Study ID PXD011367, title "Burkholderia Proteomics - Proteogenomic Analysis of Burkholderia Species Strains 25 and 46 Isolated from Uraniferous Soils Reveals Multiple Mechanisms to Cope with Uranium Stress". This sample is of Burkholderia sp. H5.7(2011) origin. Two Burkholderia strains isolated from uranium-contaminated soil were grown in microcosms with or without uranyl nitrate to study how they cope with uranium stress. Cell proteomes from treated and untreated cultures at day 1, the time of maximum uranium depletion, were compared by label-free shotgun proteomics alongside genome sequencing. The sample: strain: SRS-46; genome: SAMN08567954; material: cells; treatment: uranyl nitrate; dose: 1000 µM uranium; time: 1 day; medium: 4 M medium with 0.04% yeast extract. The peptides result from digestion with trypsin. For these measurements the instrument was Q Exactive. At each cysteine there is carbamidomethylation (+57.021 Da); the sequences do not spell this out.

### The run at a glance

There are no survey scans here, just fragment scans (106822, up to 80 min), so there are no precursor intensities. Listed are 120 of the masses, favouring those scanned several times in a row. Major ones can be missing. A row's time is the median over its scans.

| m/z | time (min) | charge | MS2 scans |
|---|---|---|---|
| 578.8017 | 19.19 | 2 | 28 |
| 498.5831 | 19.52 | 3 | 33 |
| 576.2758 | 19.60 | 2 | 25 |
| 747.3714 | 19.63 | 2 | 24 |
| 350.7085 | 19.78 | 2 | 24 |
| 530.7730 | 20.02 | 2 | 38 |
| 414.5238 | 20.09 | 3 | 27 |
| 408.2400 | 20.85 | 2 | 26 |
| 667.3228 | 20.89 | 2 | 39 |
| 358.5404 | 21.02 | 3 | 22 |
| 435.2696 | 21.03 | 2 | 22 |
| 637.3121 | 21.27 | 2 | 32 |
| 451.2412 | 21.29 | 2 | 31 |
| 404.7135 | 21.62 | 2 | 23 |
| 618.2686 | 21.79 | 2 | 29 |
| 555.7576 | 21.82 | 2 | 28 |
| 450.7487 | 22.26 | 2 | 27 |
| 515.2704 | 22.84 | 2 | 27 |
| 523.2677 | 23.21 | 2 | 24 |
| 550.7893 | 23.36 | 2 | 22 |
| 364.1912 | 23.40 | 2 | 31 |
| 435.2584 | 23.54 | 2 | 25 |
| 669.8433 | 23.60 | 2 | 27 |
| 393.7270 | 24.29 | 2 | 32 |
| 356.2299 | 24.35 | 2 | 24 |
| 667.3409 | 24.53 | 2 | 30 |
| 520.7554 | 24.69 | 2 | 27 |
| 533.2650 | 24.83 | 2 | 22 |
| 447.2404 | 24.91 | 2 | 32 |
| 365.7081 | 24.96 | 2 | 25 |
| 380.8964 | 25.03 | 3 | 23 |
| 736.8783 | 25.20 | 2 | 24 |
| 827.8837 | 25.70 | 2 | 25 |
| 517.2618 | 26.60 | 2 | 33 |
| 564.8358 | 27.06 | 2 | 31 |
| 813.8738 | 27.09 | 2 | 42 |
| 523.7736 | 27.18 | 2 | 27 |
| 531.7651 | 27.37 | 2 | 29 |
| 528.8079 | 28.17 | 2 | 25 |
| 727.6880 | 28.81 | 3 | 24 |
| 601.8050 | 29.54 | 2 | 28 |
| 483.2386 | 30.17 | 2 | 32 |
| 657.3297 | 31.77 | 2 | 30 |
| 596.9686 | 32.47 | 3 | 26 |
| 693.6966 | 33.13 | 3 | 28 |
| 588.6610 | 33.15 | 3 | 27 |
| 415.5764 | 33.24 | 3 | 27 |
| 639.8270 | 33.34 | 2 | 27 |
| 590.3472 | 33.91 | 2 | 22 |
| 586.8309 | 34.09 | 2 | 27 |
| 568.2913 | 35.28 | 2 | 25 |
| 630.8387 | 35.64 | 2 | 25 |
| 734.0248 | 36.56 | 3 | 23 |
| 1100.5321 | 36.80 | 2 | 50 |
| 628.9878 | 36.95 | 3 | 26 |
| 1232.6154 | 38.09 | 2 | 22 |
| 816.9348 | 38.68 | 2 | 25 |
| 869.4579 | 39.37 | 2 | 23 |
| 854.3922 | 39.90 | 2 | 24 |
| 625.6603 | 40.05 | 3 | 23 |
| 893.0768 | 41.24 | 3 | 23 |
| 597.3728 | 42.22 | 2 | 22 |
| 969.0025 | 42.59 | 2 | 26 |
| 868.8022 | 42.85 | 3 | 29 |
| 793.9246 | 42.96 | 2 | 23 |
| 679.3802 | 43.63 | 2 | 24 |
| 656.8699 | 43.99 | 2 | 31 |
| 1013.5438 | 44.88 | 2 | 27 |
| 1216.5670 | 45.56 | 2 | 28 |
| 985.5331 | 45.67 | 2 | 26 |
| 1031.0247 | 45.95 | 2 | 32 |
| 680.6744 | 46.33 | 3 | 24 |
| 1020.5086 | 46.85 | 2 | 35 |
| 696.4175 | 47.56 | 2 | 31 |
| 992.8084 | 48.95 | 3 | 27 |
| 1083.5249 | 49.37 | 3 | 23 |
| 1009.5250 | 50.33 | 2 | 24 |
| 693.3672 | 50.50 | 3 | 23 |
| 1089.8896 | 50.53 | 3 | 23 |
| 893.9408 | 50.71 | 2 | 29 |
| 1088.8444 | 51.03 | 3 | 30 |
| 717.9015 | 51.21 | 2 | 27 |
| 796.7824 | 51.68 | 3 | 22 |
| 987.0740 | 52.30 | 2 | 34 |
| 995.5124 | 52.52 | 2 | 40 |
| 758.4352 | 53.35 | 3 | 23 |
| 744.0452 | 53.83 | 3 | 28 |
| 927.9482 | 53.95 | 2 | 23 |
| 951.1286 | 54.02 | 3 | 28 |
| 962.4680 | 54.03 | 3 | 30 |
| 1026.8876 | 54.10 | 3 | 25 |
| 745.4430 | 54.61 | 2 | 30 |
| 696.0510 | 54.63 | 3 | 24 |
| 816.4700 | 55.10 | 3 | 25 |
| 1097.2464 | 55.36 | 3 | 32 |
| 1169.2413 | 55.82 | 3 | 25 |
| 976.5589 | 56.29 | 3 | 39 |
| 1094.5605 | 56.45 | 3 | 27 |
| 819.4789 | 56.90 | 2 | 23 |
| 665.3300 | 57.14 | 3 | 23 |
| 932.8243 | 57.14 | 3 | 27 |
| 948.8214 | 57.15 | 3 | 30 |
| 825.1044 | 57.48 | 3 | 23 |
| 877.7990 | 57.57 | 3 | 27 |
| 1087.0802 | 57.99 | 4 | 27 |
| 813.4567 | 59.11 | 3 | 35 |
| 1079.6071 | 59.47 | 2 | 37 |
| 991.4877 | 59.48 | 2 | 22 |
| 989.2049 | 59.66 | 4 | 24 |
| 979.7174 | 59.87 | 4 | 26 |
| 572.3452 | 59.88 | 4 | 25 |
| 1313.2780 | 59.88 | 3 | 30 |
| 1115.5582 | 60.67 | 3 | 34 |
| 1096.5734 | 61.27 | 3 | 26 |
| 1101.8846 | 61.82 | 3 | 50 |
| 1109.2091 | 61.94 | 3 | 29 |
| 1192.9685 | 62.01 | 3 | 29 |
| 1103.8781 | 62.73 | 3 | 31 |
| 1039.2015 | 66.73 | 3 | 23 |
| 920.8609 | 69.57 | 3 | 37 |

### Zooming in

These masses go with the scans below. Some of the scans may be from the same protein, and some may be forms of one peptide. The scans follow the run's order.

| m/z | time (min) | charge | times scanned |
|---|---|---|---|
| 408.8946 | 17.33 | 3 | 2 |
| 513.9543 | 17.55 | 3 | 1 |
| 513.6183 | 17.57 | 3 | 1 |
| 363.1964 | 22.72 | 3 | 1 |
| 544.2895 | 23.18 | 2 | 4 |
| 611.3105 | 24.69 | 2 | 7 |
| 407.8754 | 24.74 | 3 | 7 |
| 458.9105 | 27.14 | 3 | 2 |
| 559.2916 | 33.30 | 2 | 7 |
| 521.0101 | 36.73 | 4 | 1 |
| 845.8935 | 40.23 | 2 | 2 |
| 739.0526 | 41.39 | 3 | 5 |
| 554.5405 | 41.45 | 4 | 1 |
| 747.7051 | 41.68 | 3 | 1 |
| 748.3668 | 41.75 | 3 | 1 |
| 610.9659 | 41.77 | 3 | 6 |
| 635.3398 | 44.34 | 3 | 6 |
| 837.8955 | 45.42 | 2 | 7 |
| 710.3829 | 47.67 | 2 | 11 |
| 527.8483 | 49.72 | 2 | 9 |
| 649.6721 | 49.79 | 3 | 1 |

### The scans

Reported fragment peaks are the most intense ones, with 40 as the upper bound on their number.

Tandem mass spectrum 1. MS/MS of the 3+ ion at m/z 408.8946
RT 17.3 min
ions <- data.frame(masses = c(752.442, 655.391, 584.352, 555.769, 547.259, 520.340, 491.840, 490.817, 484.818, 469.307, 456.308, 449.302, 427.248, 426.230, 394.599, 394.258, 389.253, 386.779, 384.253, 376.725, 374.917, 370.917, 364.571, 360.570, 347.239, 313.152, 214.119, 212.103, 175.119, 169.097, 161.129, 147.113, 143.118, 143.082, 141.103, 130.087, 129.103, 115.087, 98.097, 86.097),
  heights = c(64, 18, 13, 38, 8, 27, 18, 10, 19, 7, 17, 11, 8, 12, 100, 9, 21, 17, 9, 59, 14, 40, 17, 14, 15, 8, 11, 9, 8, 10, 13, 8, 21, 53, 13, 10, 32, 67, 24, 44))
Leading candidate: AAAASTPASRPPK 99%
Fragment matches:
y1 147.113
y5 584.352
y6 655.391
y7 752.442
y7++ 376.725
y8++ 427.248
b2 143.082
b3 214.119
y1-H2O 129.103
y1-NH3 130.087
a2 115.087

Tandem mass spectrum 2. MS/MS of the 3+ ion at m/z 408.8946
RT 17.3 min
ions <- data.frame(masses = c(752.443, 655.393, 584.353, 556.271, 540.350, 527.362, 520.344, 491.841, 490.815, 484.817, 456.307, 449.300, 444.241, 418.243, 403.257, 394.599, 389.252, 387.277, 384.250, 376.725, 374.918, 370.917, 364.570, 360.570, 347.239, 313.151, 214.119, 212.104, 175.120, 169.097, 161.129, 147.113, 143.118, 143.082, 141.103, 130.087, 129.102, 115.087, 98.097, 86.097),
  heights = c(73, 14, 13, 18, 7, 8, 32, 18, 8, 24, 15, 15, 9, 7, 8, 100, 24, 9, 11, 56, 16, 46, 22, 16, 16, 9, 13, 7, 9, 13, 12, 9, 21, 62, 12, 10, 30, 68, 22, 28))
Same precursor as scan 1 and at about the same time. Recurring here: scan 1's b2, b3, y1, y5, y6, y7 and y7++.
Leading candidate: AAAASTPASRPPK 99%
Fragment matches:
y1 147.113
y5 584.353
y6 655.393
y7 752.443
y7++ 376.725
b2 143.082
b3 214.119
y1-H2O 129.102
y1-NH3 130.087
y8-H2O++ 418.243
a2 115.087

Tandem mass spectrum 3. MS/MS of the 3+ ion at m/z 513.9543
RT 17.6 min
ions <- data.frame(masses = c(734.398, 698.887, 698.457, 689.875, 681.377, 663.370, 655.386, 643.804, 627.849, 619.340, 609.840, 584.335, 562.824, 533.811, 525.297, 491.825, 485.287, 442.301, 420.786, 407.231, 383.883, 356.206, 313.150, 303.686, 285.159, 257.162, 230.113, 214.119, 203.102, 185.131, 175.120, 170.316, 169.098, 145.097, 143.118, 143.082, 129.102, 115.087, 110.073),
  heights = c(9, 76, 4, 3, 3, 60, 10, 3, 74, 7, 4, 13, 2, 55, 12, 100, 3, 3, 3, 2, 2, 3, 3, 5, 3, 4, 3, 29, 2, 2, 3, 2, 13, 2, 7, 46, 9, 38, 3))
Leading candidate: AAAASTPASRPPKRSA with an M+1 precursor 99%
Fragment matches:
y6 655.386
y9++ 485.287
y10++ 533.811
y11++ 584.335
y12++ 627.849
y13++ 663.370
y14++ 698.887
b2 143.082
b3 214.119
b4 285.159
y10-NH3++ 525.297
y12-NH3++ 619.340
a2 115.087
a4 257.162
int(PA) 169.098
int(AAS) 230.113

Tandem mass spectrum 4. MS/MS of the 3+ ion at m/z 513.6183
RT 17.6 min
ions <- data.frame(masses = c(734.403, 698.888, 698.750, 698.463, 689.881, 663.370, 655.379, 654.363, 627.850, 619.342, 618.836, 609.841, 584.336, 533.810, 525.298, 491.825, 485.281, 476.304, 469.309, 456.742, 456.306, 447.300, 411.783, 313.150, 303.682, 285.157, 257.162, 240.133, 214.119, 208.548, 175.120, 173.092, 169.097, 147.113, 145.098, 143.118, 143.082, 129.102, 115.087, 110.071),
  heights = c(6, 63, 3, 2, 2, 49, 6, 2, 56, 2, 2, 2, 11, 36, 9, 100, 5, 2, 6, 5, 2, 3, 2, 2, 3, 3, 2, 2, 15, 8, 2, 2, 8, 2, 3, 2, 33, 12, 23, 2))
Relative to scan 1, the neutral mass is about 314.17 Da heavier. The peaks in common include scan 1's b2 and b3. Shifted by that mass, divided by the ion's charge: scan 1's y7++ to 533.810 (y10++ here), y8++ to 584.336 (y11++ here).
Leading candidate: AAAASTPASRPPKRSA 99%
Fragment matches:
y9++ 485.281
y10++ 533.810
y11++ 584.336
y12++ 627.850
y13++ 663.370
y14++ 698.888
y15++ 734.403
b2 143.082
b3 214.119
b4 285.157
y10-NH3++ 525.298
y12-NH3++ 619.342
y13-H2O++ 654.363
y14-H2O++ 689.881
a2 115.087
a4 257.162
int(PA) 169.097

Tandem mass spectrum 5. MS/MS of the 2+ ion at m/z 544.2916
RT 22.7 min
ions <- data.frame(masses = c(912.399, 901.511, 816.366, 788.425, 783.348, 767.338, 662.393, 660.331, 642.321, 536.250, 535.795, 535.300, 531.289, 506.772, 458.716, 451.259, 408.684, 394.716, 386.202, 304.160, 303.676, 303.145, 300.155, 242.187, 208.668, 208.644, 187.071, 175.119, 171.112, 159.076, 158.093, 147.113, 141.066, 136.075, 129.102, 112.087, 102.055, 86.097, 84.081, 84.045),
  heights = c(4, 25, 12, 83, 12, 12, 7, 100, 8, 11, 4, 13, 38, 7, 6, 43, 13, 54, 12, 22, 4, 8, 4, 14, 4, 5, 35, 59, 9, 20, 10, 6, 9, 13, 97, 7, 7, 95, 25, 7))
Leading candidate: GEIKENLER 99%
Fragment matches:
y1 175.119
y2 304.160
y4 531.289
y5 660.331
y6 788.425
y6++ 394.716
y7 901.511
y7++ 451.259
b2 187.071
b3 300.155
y1-NH3 158.093
y5-H2O 642.321
y6-NH3++ 386.202
y8-H2O++ 506.772
a2 159.076
int(IK) 242.187
immonium E-H2O 84.045
immonium K-NH3 84.081
immonium L/I 86.097
immonium E 102.055
immonium R-NH3 112.087

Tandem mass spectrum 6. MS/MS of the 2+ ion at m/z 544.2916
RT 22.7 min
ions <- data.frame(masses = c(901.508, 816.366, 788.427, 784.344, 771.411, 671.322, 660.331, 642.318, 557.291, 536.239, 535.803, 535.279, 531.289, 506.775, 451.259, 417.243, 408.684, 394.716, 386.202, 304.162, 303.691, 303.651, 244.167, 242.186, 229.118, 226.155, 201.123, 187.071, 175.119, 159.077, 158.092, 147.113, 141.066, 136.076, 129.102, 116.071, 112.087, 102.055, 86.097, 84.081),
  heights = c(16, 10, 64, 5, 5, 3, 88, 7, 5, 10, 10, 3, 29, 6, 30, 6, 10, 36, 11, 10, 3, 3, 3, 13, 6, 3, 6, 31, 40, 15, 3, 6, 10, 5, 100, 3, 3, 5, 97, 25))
Same precursor as scan 5 and at about the same time. Shared peaks include that scan's y1, y2, y4, y5, y6, y6++, y7 and y7++.
Leading candidate: GEIKENLER 99%
Fragment matches:
y1 175.119
y2 304.162
y3 417.243
y4 531.289
y5 660.331
y6 788.427
y6++ 394.716
y7 901.508
y7++ 451.259
b2 187.071
b5 557.291
y1-NH3 158.092
y5-H2O 642.318
y6-NH3++ 386.202
y8-H2O++ 506.775
a2 159.077
int(IK) 242.186
immonium K-NH3 84.081
immonium L/I 86.097
immonium E 102.055
immonium R-NH3 112.087

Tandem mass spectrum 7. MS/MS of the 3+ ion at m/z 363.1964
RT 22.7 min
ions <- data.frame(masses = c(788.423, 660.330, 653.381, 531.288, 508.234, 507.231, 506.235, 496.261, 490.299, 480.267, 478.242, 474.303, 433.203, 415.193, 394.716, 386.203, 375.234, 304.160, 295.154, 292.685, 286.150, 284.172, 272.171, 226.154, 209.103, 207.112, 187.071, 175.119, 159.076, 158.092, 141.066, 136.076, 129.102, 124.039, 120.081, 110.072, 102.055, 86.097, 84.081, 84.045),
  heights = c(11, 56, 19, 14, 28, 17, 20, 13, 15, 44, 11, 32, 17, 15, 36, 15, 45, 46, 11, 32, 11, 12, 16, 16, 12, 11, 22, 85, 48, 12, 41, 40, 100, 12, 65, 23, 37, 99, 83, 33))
Same neutral mass as scan 5, at another charge and at about the same time. Shared peaks include scan 5's b2, y1, y2, y4, y5, y6 and y6++.
Leading candidate: GEIKENLER 99%
Fragment matches:
y1 175.119
y2 304.160
y4 531.288
y5 660.330
y6 788.423
y6++ 394.716
b2 187.071
y1-NH3 158.092
y2-H2O 286.150
y6-NH3++ 386.203
a2 159.076
immonium E-H2O 84.045
immonium K-NH3 84.081
immonium L/I 86.097
immonium E 102.055

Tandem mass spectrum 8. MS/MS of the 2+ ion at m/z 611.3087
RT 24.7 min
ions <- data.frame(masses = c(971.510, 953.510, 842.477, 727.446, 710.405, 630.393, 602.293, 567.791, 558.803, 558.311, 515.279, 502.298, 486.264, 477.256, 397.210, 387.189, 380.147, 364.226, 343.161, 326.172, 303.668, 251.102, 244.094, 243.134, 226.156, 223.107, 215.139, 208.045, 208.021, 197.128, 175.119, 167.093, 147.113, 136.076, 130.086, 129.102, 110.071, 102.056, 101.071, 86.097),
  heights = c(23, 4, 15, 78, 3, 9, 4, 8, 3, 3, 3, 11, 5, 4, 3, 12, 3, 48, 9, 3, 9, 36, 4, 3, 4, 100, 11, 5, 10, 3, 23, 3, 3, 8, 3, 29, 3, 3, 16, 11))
Leading candidate: SYEDPKEVVR 99%
Fragment matches:
y1 175.119
y4 502.298
y5 630.393
y6 727.446
y6++ 364.226
y7 842.477
y8 971.510
y8++ 486.264
y9++ 567.791
b2 251.102
b3 380.147
y8-H2O 953.510
y8-H2O++ 477.256
a2 223.107
int(PK) 226.156
immonium E 102.056
immonium Y 136.076

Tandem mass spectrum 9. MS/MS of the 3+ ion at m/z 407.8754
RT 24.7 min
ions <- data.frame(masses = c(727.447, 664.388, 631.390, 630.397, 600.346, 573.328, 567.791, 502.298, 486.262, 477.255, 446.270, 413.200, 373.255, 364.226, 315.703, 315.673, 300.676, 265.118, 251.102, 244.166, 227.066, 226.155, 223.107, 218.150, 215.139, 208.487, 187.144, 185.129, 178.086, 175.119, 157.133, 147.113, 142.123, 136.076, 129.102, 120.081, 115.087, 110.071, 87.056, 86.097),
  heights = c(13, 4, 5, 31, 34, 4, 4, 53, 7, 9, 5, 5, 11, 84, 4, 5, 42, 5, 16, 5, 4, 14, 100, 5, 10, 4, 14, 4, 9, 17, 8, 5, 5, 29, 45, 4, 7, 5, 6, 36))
Same neutral mass as scan 8, in a different charge state and at about the same time. The peaks in common include scan 8's b2, y1, y4, y5, y6, y6++, y8++ and y9++.
Leading candidate: SYEDPKEVVR 99%
Fragment matches:
y1 175.119
y3 373.255
y4 502.298
y5 630.397
y5++ 315.703
y6 727.447
y6++ 364.226
y8++ 486.262
y9++ 567.791
b2 251.102
y8-H2O++ 477.255
a2 223.107
int(PK) 226.155
immonium Y 136.076

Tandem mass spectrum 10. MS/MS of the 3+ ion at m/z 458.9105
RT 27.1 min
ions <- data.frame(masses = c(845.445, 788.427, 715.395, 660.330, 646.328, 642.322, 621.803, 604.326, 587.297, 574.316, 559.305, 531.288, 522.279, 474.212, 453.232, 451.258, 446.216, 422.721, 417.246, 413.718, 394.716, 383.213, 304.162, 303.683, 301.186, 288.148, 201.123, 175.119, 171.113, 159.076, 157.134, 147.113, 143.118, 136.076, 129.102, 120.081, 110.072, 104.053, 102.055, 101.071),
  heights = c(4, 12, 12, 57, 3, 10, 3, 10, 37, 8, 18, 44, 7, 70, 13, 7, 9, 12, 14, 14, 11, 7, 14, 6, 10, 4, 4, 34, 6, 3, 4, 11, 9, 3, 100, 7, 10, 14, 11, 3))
Against scan 5, this peptide measures about 287.14 Da heavier. Recurring here: scan 5's y1, y2, y4, y5, y6, y6++ and y7++. Moved by the same mass: that scan's b2 to 474.212 (b4 here), b3 to 587.297 (b5 here).
Leading candidate: MRGEIKENLER 99%
Fragment matches:
y1 175.119
y2 304.162
y3 417.246
y4 531.288
y5 660.330
y6 788.427
y6++ 394.716
y7++ 451.258
b2 288.148
b4 474.212
b5 587.297
b6 715.395
b7++ 422.721
y5-H2O 642.322
b7-H2O++ 413.718
a4 446.216
a5 559.305
prec-NH3+++ 453.232
immonium E 102.055
immonium M 104.053

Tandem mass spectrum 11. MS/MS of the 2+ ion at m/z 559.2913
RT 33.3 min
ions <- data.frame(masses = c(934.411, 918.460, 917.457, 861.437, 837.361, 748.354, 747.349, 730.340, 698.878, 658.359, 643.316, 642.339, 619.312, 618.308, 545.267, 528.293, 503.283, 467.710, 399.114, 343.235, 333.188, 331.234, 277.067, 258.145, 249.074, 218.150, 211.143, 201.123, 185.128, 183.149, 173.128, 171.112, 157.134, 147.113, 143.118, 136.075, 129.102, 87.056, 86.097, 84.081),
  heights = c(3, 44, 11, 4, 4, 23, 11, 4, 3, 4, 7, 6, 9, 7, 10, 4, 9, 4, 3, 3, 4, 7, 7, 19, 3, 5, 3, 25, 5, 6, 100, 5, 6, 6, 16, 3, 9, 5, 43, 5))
Leading candidate: SLGIEDGDLAK 99%
Fragment matches:
y1 147.113
y2 218.150
y3 331.234
y5 503.283
y6 618.308
y7 747.349
y9 917.457
b2 201.123
b3 258.145
y1-H2O 129.102
a2 173.128
int(LG-CO) 143.118
int(LA-CO) 157.134
int(LG) 171.112
int(LA) 185.128
immonium K-NH3 84.081
immonium L/I 86.097

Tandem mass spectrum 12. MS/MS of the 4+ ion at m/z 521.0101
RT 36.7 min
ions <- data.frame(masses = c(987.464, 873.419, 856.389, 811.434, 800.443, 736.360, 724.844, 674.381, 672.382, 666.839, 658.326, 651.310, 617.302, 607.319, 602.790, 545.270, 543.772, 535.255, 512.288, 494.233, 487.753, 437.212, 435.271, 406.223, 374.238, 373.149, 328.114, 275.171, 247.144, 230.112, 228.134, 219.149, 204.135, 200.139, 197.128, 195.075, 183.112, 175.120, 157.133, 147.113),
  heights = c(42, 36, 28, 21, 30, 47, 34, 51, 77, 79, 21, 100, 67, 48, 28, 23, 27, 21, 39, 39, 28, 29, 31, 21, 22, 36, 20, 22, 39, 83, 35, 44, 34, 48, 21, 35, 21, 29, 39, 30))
Leading candidate: EFDLKFPDDYHGKDVAGK 90%
Fragment matches:
y1 147.113
y2 204.135
y3 275.171
y4 374.238
y7 674.381
y8 811.434
y8++ 406.223
y9++ 487.753
y10++ 545.270
y11++ 602.790
y12++ 651.310
y13++ 724.844
int(VAG) 228.134
int(PDD) 328.114

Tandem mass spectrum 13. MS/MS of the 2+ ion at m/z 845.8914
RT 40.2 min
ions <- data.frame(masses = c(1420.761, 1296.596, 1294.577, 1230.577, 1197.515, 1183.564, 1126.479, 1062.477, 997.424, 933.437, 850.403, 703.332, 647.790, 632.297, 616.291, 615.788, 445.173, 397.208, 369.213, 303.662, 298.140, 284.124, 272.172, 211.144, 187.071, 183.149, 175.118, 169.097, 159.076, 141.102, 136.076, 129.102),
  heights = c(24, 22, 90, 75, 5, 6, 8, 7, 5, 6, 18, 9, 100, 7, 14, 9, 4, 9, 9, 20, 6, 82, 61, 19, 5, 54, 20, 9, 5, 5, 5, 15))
Leading candidate: DAPIPAEM(ox)FAEQAER 99%
Fragment matches:
y1 175.118
y5 632.297
y6 703.332
y7 850.403
y8 997.424
y9 1126.479
y10 1197.515
y11 1294.577
y11++ 647.790
b2 187.071
b3 284.124
b4 397.208
y8-CH4SO 933.437
y9-CH4SO 1062.477
y11-CH4SO 1230.577
y11-CH4SO++ 615.788
a2 159.076
a4 369.213
int(AP-CO) 141.102
int(AP) 169.097
int(PI-CO) 183.149
int(PI) 211.144
int(PAE) 298.140
int(PAEM(ox)) 445.173

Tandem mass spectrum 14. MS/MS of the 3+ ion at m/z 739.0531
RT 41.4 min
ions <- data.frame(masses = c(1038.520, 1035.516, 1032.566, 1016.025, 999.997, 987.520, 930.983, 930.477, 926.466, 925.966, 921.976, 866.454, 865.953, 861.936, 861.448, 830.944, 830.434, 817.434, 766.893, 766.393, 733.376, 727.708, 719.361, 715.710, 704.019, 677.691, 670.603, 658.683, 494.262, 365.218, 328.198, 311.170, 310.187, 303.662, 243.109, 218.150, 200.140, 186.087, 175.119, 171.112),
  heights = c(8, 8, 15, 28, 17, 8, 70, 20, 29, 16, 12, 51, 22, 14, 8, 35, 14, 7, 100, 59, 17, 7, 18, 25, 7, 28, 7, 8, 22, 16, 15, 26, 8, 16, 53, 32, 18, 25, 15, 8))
Leading candidate: ANGLEAKPEQIRAEVDEFAK 99%
Fragment matches:
y2 218.150
y3 365.218
y4 494.262
y13++ 766.393
y14++ 830.434
y15++ 865.953
y16++ 930.477
b2 186.087
b3 243.109
b10 1038.520
b16++ 861.448
b17++ 925.966
y2-H2O 200.140
y16-NH3++ 921.976
prec-NH3+++ 733.376
y13++ isotope 766.893
b17++ isotope 926.466

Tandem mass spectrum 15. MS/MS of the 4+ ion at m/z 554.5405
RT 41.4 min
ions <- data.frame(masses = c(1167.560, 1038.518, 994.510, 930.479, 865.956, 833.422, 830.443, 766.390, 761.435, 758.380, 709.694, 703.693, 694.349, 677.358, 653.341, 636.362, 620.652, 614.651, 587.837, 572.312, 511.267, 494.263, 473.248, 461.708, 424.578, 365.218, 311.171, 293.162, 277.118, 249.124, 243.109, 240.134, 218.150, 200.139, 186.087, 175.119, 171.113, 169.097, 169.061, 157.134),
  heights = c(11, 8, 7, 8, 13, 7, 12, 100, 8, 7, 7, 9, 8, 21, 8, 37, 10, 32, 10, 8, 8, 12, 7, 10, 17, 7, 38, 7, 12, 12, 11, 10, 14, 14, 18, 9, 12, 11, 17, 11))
Same neutral mass as scan 14, at another charge and at about the same time. Shared peaks include scan 14's b10, y2, y3, y4, y13++, y14++, y15++ and y16++.
Leading candidate: ANGLEAKPEQIRAEVDEFAK 99%
Fragment matches:
y2 218.150
y3 365.218
y4 494.263
y11++ 653.341
y13++ 766.390
y13+++ 511.267
y14++ 830.443
y15++ 865.956
y16++ 930.479
y16+++ 620.652
y18+++ 677.358
b2 186.087
b3 243.109
b10 1038.518
y2-H2O 200.139
b2-NH3 169.061
int(GL) 171.113
int(EF-CO) 249.124
int(EF) 277.118

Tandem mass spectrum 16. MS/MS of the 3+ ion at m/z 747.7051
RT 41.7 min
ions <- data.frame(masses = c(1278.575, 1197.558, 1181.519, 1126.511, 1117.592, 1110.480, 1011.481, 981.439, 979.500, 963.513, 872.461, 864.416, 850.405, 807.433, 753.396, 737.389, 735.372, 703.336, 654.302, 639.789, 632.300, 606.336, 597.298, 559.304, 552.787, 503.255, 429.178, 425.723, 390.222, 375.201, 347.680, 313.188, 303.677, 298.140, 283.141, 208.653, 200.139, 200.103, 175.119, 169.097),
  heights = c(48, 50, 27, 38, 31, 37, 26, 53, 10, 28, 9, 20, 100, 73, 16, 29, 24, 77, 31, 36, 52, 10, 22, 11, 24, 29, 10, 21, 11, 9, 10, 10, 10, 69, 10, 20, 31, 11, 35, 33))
Compared with scan 13, this peptide measures about 550.33 Da heavier. Recurring here: that scan's y1, y5, y6 and y7.
Leading candidate: GVPNAKDAPIPAEMFAEQAER 99%
Fragment matches:
y1 175.119
y3 375.201
y4 503.255
y5 632.300
y6 703.336
y7 850.405
y8 981.439
y9 1110.480
y10 1181.519
y11 1278.575
y11++ 639.789
b8 753.396
b9++ 425.723
b10 963.513
b8-H2O 735.372
int(AP) 169.097
int(QA) 200.103
int(AK) 200.139
int(PNA) 283.141
int(PAE) 298.140
int(PAEM) 429.178
int(PNAKDA) 597.298

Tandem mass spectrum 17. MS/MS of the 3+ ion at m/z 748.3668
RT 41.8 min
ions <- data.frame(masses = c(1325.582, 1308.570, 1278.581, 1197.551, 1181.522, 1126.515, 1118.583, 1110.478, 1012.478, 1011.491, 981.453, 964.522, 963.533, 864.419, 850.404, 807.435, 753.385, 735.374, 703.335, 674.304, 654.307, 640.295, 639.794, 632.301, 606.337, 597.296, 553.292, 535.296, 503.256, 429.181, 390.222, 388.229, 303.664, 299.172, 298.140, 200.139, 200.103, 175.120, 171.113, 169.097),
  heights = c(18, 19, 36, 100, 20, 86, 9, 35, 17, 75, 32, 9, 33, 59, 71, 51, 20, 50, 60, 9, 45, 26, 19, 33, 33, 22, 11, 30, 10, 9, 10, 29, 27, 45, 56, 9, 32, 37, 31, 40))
Leading candidate: GVPNAKDAPIPAEMFAEQAER with an M+2 precursor 90%
Fragment matches:
y1 175.120
y4 503.256
y5 632.301
y6 703.335
y7 850.404
y8 981.453
y9 1110.478
y10 1181.522
y11 1278.581
y11++ 639.794
b8 753.385
b10 963.533
b8-H2O 735.374
int(PAE) 298.140
int(PAEM) 429.181
int(PNAKDA) 597.296
y11++ isotope 640.295

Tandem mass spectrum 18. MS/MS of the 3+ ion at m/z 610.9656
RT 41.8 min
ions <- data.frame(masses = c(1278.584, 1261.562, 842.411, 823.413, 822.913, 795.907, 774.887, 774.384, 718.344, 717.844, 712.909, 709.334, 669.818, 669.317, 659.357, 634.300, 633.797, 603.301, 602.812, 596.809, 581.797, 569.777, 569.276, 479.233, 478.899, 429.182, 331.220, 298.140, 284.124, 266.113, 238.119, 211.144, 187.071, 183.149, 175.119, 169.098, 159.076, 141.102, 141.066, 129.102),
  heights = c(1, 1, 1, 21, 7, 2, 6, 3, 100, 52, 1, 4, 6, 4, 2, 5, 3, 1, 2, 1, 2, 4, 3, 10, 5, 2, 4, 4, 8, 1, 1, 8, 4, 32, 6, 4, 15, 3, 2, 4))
Relative to scan 13, this peptide measures about 140.11 Da heavier. The peaks in common include scan 13's b2, b3 and y1. Moved by the same mass, divided by the ion's charge: that scan's y11++ to 717.844 (y12++ here).
Leading candidate: DAPIPAEMFAEQAERR 99%
Fragment matches:
y1 175.119
y2 331.220
y5 659.357
y9++ 569.276
y10++ 633.797
y11++ 669.317
y12++ 717.844
y13++ 774.384
y14++ 822.913
b2 187.071
b3 284.124
y7-NH3 842.411
y12-NH3++ 709.334
b3-H2O 266.113
a2 159.076
int(PAE) 298.140
int(PAEM) 429.182
y9++ isotope 569.777
y10++ isotope 634.300
y11++ isotope 669.818

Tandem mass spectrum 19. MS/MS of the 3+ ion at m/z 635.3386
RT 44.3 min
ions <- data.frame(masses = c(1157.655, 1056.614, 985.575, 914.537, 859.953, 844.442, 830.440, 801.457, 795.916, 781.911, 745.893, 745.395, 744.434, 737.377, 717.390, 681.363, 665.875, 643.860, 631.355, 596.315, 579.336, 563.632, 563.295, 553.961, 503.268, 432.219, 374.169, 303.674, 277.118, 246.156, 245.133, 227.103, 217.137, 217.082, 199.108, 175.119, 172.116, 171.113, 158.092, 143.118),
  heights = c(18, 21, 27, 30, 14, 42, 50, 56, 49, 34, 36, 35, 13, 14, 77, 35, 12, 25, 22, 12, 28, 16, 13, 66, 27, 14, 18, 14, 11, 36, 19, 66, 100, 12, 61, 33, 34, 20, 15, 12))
Leading candidate: MLPEFETAALGLKAGEAR 99%
Fragment matches:
y1 175.119
y2 246.156
y4 432.219
y6 631.355
y7 744.434
y8 801.457
y9 914.537
y10 985.575
y11 1056.614
y12 1157.655
y12++ 579.336
y13++ 643.860
y14++ 717.390
y15++ 781.911
y16++ 830.440
y16+++ 553.961
b2 245.133
y1-NH3 158.092
a2 217.137
int(LG-CO) 143.118
int(LG) 171.113
int(PE-CO) 199.108
int(PE) 227.103
int(EF) 277.118
int(PEF) 374.169

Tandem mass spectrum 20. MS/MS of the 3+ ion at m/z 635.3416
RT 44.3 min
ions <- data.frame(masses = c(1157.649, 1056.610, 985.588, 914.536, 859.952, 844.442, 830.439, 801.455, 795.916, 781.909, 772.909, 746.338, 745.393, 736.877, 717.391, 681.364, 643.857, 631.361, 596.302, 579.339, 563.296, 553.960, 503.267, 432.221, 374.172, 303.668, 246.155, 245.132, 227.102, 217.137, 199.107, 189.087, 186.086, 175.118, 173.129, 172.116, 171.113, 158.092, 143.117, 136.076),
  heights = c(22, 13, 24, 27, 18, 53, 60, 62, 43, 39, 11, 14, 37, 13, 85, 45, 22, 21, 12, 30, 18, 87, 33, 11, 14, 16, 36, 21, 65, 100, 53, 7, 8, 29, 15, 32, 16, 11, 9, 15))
Same precursor as scan 19 and at about the same time. Shared peaks include scan 19's y11, y12, y12++, y13++, y14++, y15++, y16++ and y16+++.
Leading candidate: MLPEFETAALGLKAGEAR 99%
Fragment matches:
y1 175.118
y2 246.155
y4 432.221
y5 503.267
y6 631.361
y8 801.455
y9 914.536
y10 985.588
y11 1056.610
y12 1157.649
y12++ 579.339
y13++ 643.857
y14++ 717.391
y15++ 781.909
y16++ 830.439
y16+++ 553.960
b2 245.132
y1-NH3 158.092
y15-H2O++ 772.909
a2 217.137
int(LG-CO) 143.117
int(LG) 171.113
int(PE-CO) 199.107
int(PE) 227.102
int(PEF) 374.172

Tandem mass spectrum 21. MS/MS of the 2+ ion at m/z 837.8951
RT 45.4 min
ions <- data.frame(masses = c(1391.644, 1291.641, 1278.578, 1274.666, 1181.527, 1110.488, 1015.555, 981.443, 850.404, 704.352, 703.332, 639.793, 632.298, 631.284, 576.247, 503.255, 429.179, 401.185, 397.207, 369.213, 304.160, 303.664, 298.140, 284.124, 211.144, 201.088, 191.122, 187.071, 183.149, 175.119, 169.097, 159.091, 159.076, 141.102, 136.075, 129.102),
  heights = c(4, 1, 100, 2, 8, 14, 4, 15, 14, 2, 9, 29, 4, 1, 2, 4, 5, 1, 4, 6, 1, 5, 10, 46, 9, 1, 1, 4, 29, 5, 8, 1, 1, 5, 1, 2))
Compared with scan 13, this peptide measures about 15.99 Da lighter. Recurring here: scan 13's b2, b3, b4, y1, y5, y6 and y7. Shifted by that mass, divided by the ion's charge: scan 13's y8 to 981.443, y9 to 1110.488, y10 to 1181.527, y11 to 1278.578, y11++ to 639.793.
Leading candidate: DAPIPAEMFAEQAER 99%
Fragment matches:
y1 175.119
y2 304.160
y4 503.255
y5 632.298
y6 703.332
y7 850.404
y8 981.443
y9 1110.488
y10 1181.527
y11 1278.578
y11++ 639.793
y12 1391.644
b2 187.071
b3 284.124
b4 397.207
y11-NH3++ 631.284
a2 159.076
a4 369.213
int(AP-CO) 141.102
int(AP) 169.097
int(PI-CO) 183.149
int(AE) 201.088
int(PI) 211.144
int(PAE) 298.140
int(PAEM) 429.179
int(PAEMF) 576.247

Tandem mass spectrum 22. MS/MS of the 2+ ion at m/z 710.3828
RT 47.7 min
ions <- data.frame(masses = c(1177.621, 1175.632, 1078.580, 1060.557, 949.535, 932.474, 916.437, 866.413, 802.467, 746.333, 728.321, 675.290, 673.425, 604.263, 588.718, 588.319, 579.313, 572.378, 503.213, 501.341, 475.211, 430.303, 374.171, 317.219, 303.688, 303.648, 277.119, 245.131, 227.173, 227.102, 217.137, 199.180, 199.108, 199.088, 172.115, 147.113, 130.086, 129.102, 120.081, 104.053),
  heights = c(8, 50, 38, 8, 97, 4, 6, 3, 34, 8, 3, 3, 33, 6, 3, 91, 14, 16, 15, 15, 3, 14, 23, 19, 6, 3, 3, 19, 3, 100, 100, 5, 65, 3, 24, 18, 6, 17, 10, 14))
Against scan 19, the neutral mass is about 484.24 Da lighter. Shared peaks include scan 19's b2. Moved by the same mass: that scan's y6 to 147.113 (y1 here), y8 to 317.219 (y3 here), y9 to 430.303 (y4 here), y10 to 501.341 (y5 here), y11 to 572.378 (y6 here).
Leading candidate: MLPEFETAALGLK 99%
Fragment matches:
y1 147.113
y3 317.219
y4 430.303
y5 501.341
y6 572.378
y7 673.425
y8 802.467
y9 949.535
y10 1078.580
y11 1175.632
y11++ 588.319
b2 245.131
y1-H2O 129.102
y1-NH3 130.086
y11-H2O++ 579.313
a2 217.137
int(PE-CO) 199.108
int(PE) 227.102
int(EF) 277.119
int(PEF) 374.171
int(PEFE) 503.213
int(PEFET) 604.263
immonium M 104.053
immonium F 120.081

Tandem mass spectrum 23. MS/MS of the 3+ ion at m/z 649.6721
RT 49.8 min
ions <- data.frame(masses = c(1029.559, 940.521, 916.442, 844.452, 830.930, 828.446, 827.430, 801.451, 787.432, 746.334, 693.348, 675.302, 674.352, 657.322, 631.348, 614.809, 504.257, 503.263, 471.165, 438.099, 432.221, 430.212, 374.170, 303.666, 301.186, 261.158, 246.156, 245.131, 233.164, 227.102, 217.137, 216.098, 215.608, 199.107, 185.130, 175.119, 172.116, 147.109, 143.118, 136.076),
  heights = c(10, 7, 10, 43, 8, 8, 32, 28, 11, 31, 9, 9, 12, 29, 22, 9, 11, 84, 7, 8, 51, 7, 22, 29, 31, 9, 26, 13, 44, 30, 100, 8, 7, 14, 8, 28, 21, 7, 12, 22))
Leading candidate: MLPEFETAALGLK(carb)AGEAR 40%
Fragment matches:
y1 175.119
y2 246.156
y4 432.221
y5 503.263
y6 674.352
y7 787.432
y8 844.452
b2 245.131
y6-NH3 657.322
y8-NH3 827.430
y9-NH3 940.521
a2 217.137
int(AL) 185.130
int(PE-CO) 199.107
int(PE) 227.102
int(PEF) 374.170

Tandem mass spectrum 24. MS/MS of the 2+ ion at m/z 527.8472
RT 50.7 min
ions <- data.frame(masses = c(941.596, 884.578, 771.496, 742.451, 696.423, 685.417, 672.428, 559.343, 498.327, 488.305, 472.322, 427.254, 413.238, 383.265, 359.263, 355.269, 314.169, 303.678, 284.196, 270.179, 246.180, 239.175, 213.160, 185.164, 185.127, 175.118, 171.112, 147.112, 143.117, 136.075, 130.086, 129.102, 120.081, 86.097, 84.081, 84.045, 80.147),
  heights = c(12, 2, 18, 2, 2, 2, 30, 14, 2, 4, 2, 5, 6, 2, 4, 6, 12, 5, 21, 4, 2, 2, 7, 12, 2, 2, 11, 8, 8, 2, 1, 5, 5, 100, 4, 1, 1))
Leading candidate: LGLVLAELVK 99%
Fragment matches:
y1 147.112
y2 246.180
y3 359.263
y4 488.305
y5 559.343
y6 672.428
y7 771.496
y8 884.578
y9 941.596
b2 171.112
b3 284.196
b4 383.265
b7 696.423
y1-H2O 129.102
y1-NH3 130.086
a2 143.117
a4 355.269
int(LA) 185.127
int(LV-CO) 185.164
int(LV) 213.160
int(GLV) 270.179
int(LAE) 314.169
int(VLAE) 413.238
int(LAEL) 427.254
immonium E-H2O 84.045
immonium K-NH3 84.081
immonium L/I 86.097

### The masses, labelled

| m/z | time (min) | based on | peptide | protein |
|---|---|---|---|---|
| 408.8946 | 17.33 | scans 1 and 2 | AAAASTPASRPPK | Alginate biosynthesis protein AlgP (A0AAU8UZC6) |
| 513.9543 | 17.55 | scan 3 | AAAASTPASRPPKRSA with an M+1 precursor | Alginate biosynthesis protein AlgP (A0AAU8UZC6) |
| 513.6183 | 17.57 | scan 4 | AAAASTPASRPPKRSA | Alginate biosynthesis protein AlgP (A0AAU8UZC6) |
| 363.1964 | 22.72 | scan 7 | GEIKENLER | tig |
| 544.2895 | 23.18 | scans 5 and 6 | GEIKENLER | tig |
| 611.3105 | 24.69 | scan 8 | SYEDPKEVVR | tig |
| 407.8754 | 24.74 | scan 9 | SYEDPKEVVR | tig |
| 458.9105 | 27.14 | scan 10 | MRGEIKENLER | tig |
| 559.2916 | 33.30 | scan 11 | SLGIEDGDLAK | tig |
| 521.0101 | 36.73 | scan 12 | EFDLKFPDDYHGKDVAGK | tig |
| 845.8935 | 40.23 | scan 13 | DAPIPAEM(ox)FAEQAER | tig |
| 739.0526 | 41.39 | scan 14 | ANGLEAKPEQIRAEVDEFAK | tig |
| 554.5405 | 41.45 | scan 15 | ANGLEAKPEQIRAEVDEFAK | tig |
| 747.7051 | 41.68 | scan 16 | GVPNAKDAPIPAEMFAEQAER | tig |
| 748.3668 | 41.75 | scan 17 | GVPNAKDAPIPAEMFAEQAER with an M+2 precursor | tig |
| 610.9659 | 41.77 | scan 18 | DAPIPAEMFAEQAERR | tig |
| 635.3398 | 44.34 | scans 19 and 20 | MLPEFETAALGLKAGEAR | tig |
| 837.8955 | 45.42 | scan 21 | DAPIPAEMFAEQAER | tig |
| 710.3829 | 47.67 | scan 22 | MLPEFETAALGLK | tig |
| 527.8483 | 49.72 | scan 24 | LGLVLAELVK | tig |
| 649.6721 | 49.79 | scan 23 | MLPEFETAALGLK(carb)AGEAR (only a guess) | tig, if the peptide is right |

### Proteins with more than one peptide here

- Scans 1, 2, 3 and 4: 2 peptides of Alginate biosynthesis protein AlgP (WK67_18980, A0AAU8UZC6, Burkholderia ubonensis). These scans cover residues 242-257 of its 257 residues.
- Scans 5, 6, 7, 8, 9, 10, 11, 12, 13, 14, 15, 16, 17, 18, 19, 20, 21, 22 and 24: 12 peptides of Trigger factor (tig, A0A1R1JGI0, Burkholderia ubonensis). These scans cover residues 205-240, 266-287, 337-358 and 361-400 of its 448 residues. Scan 23 may belong here too.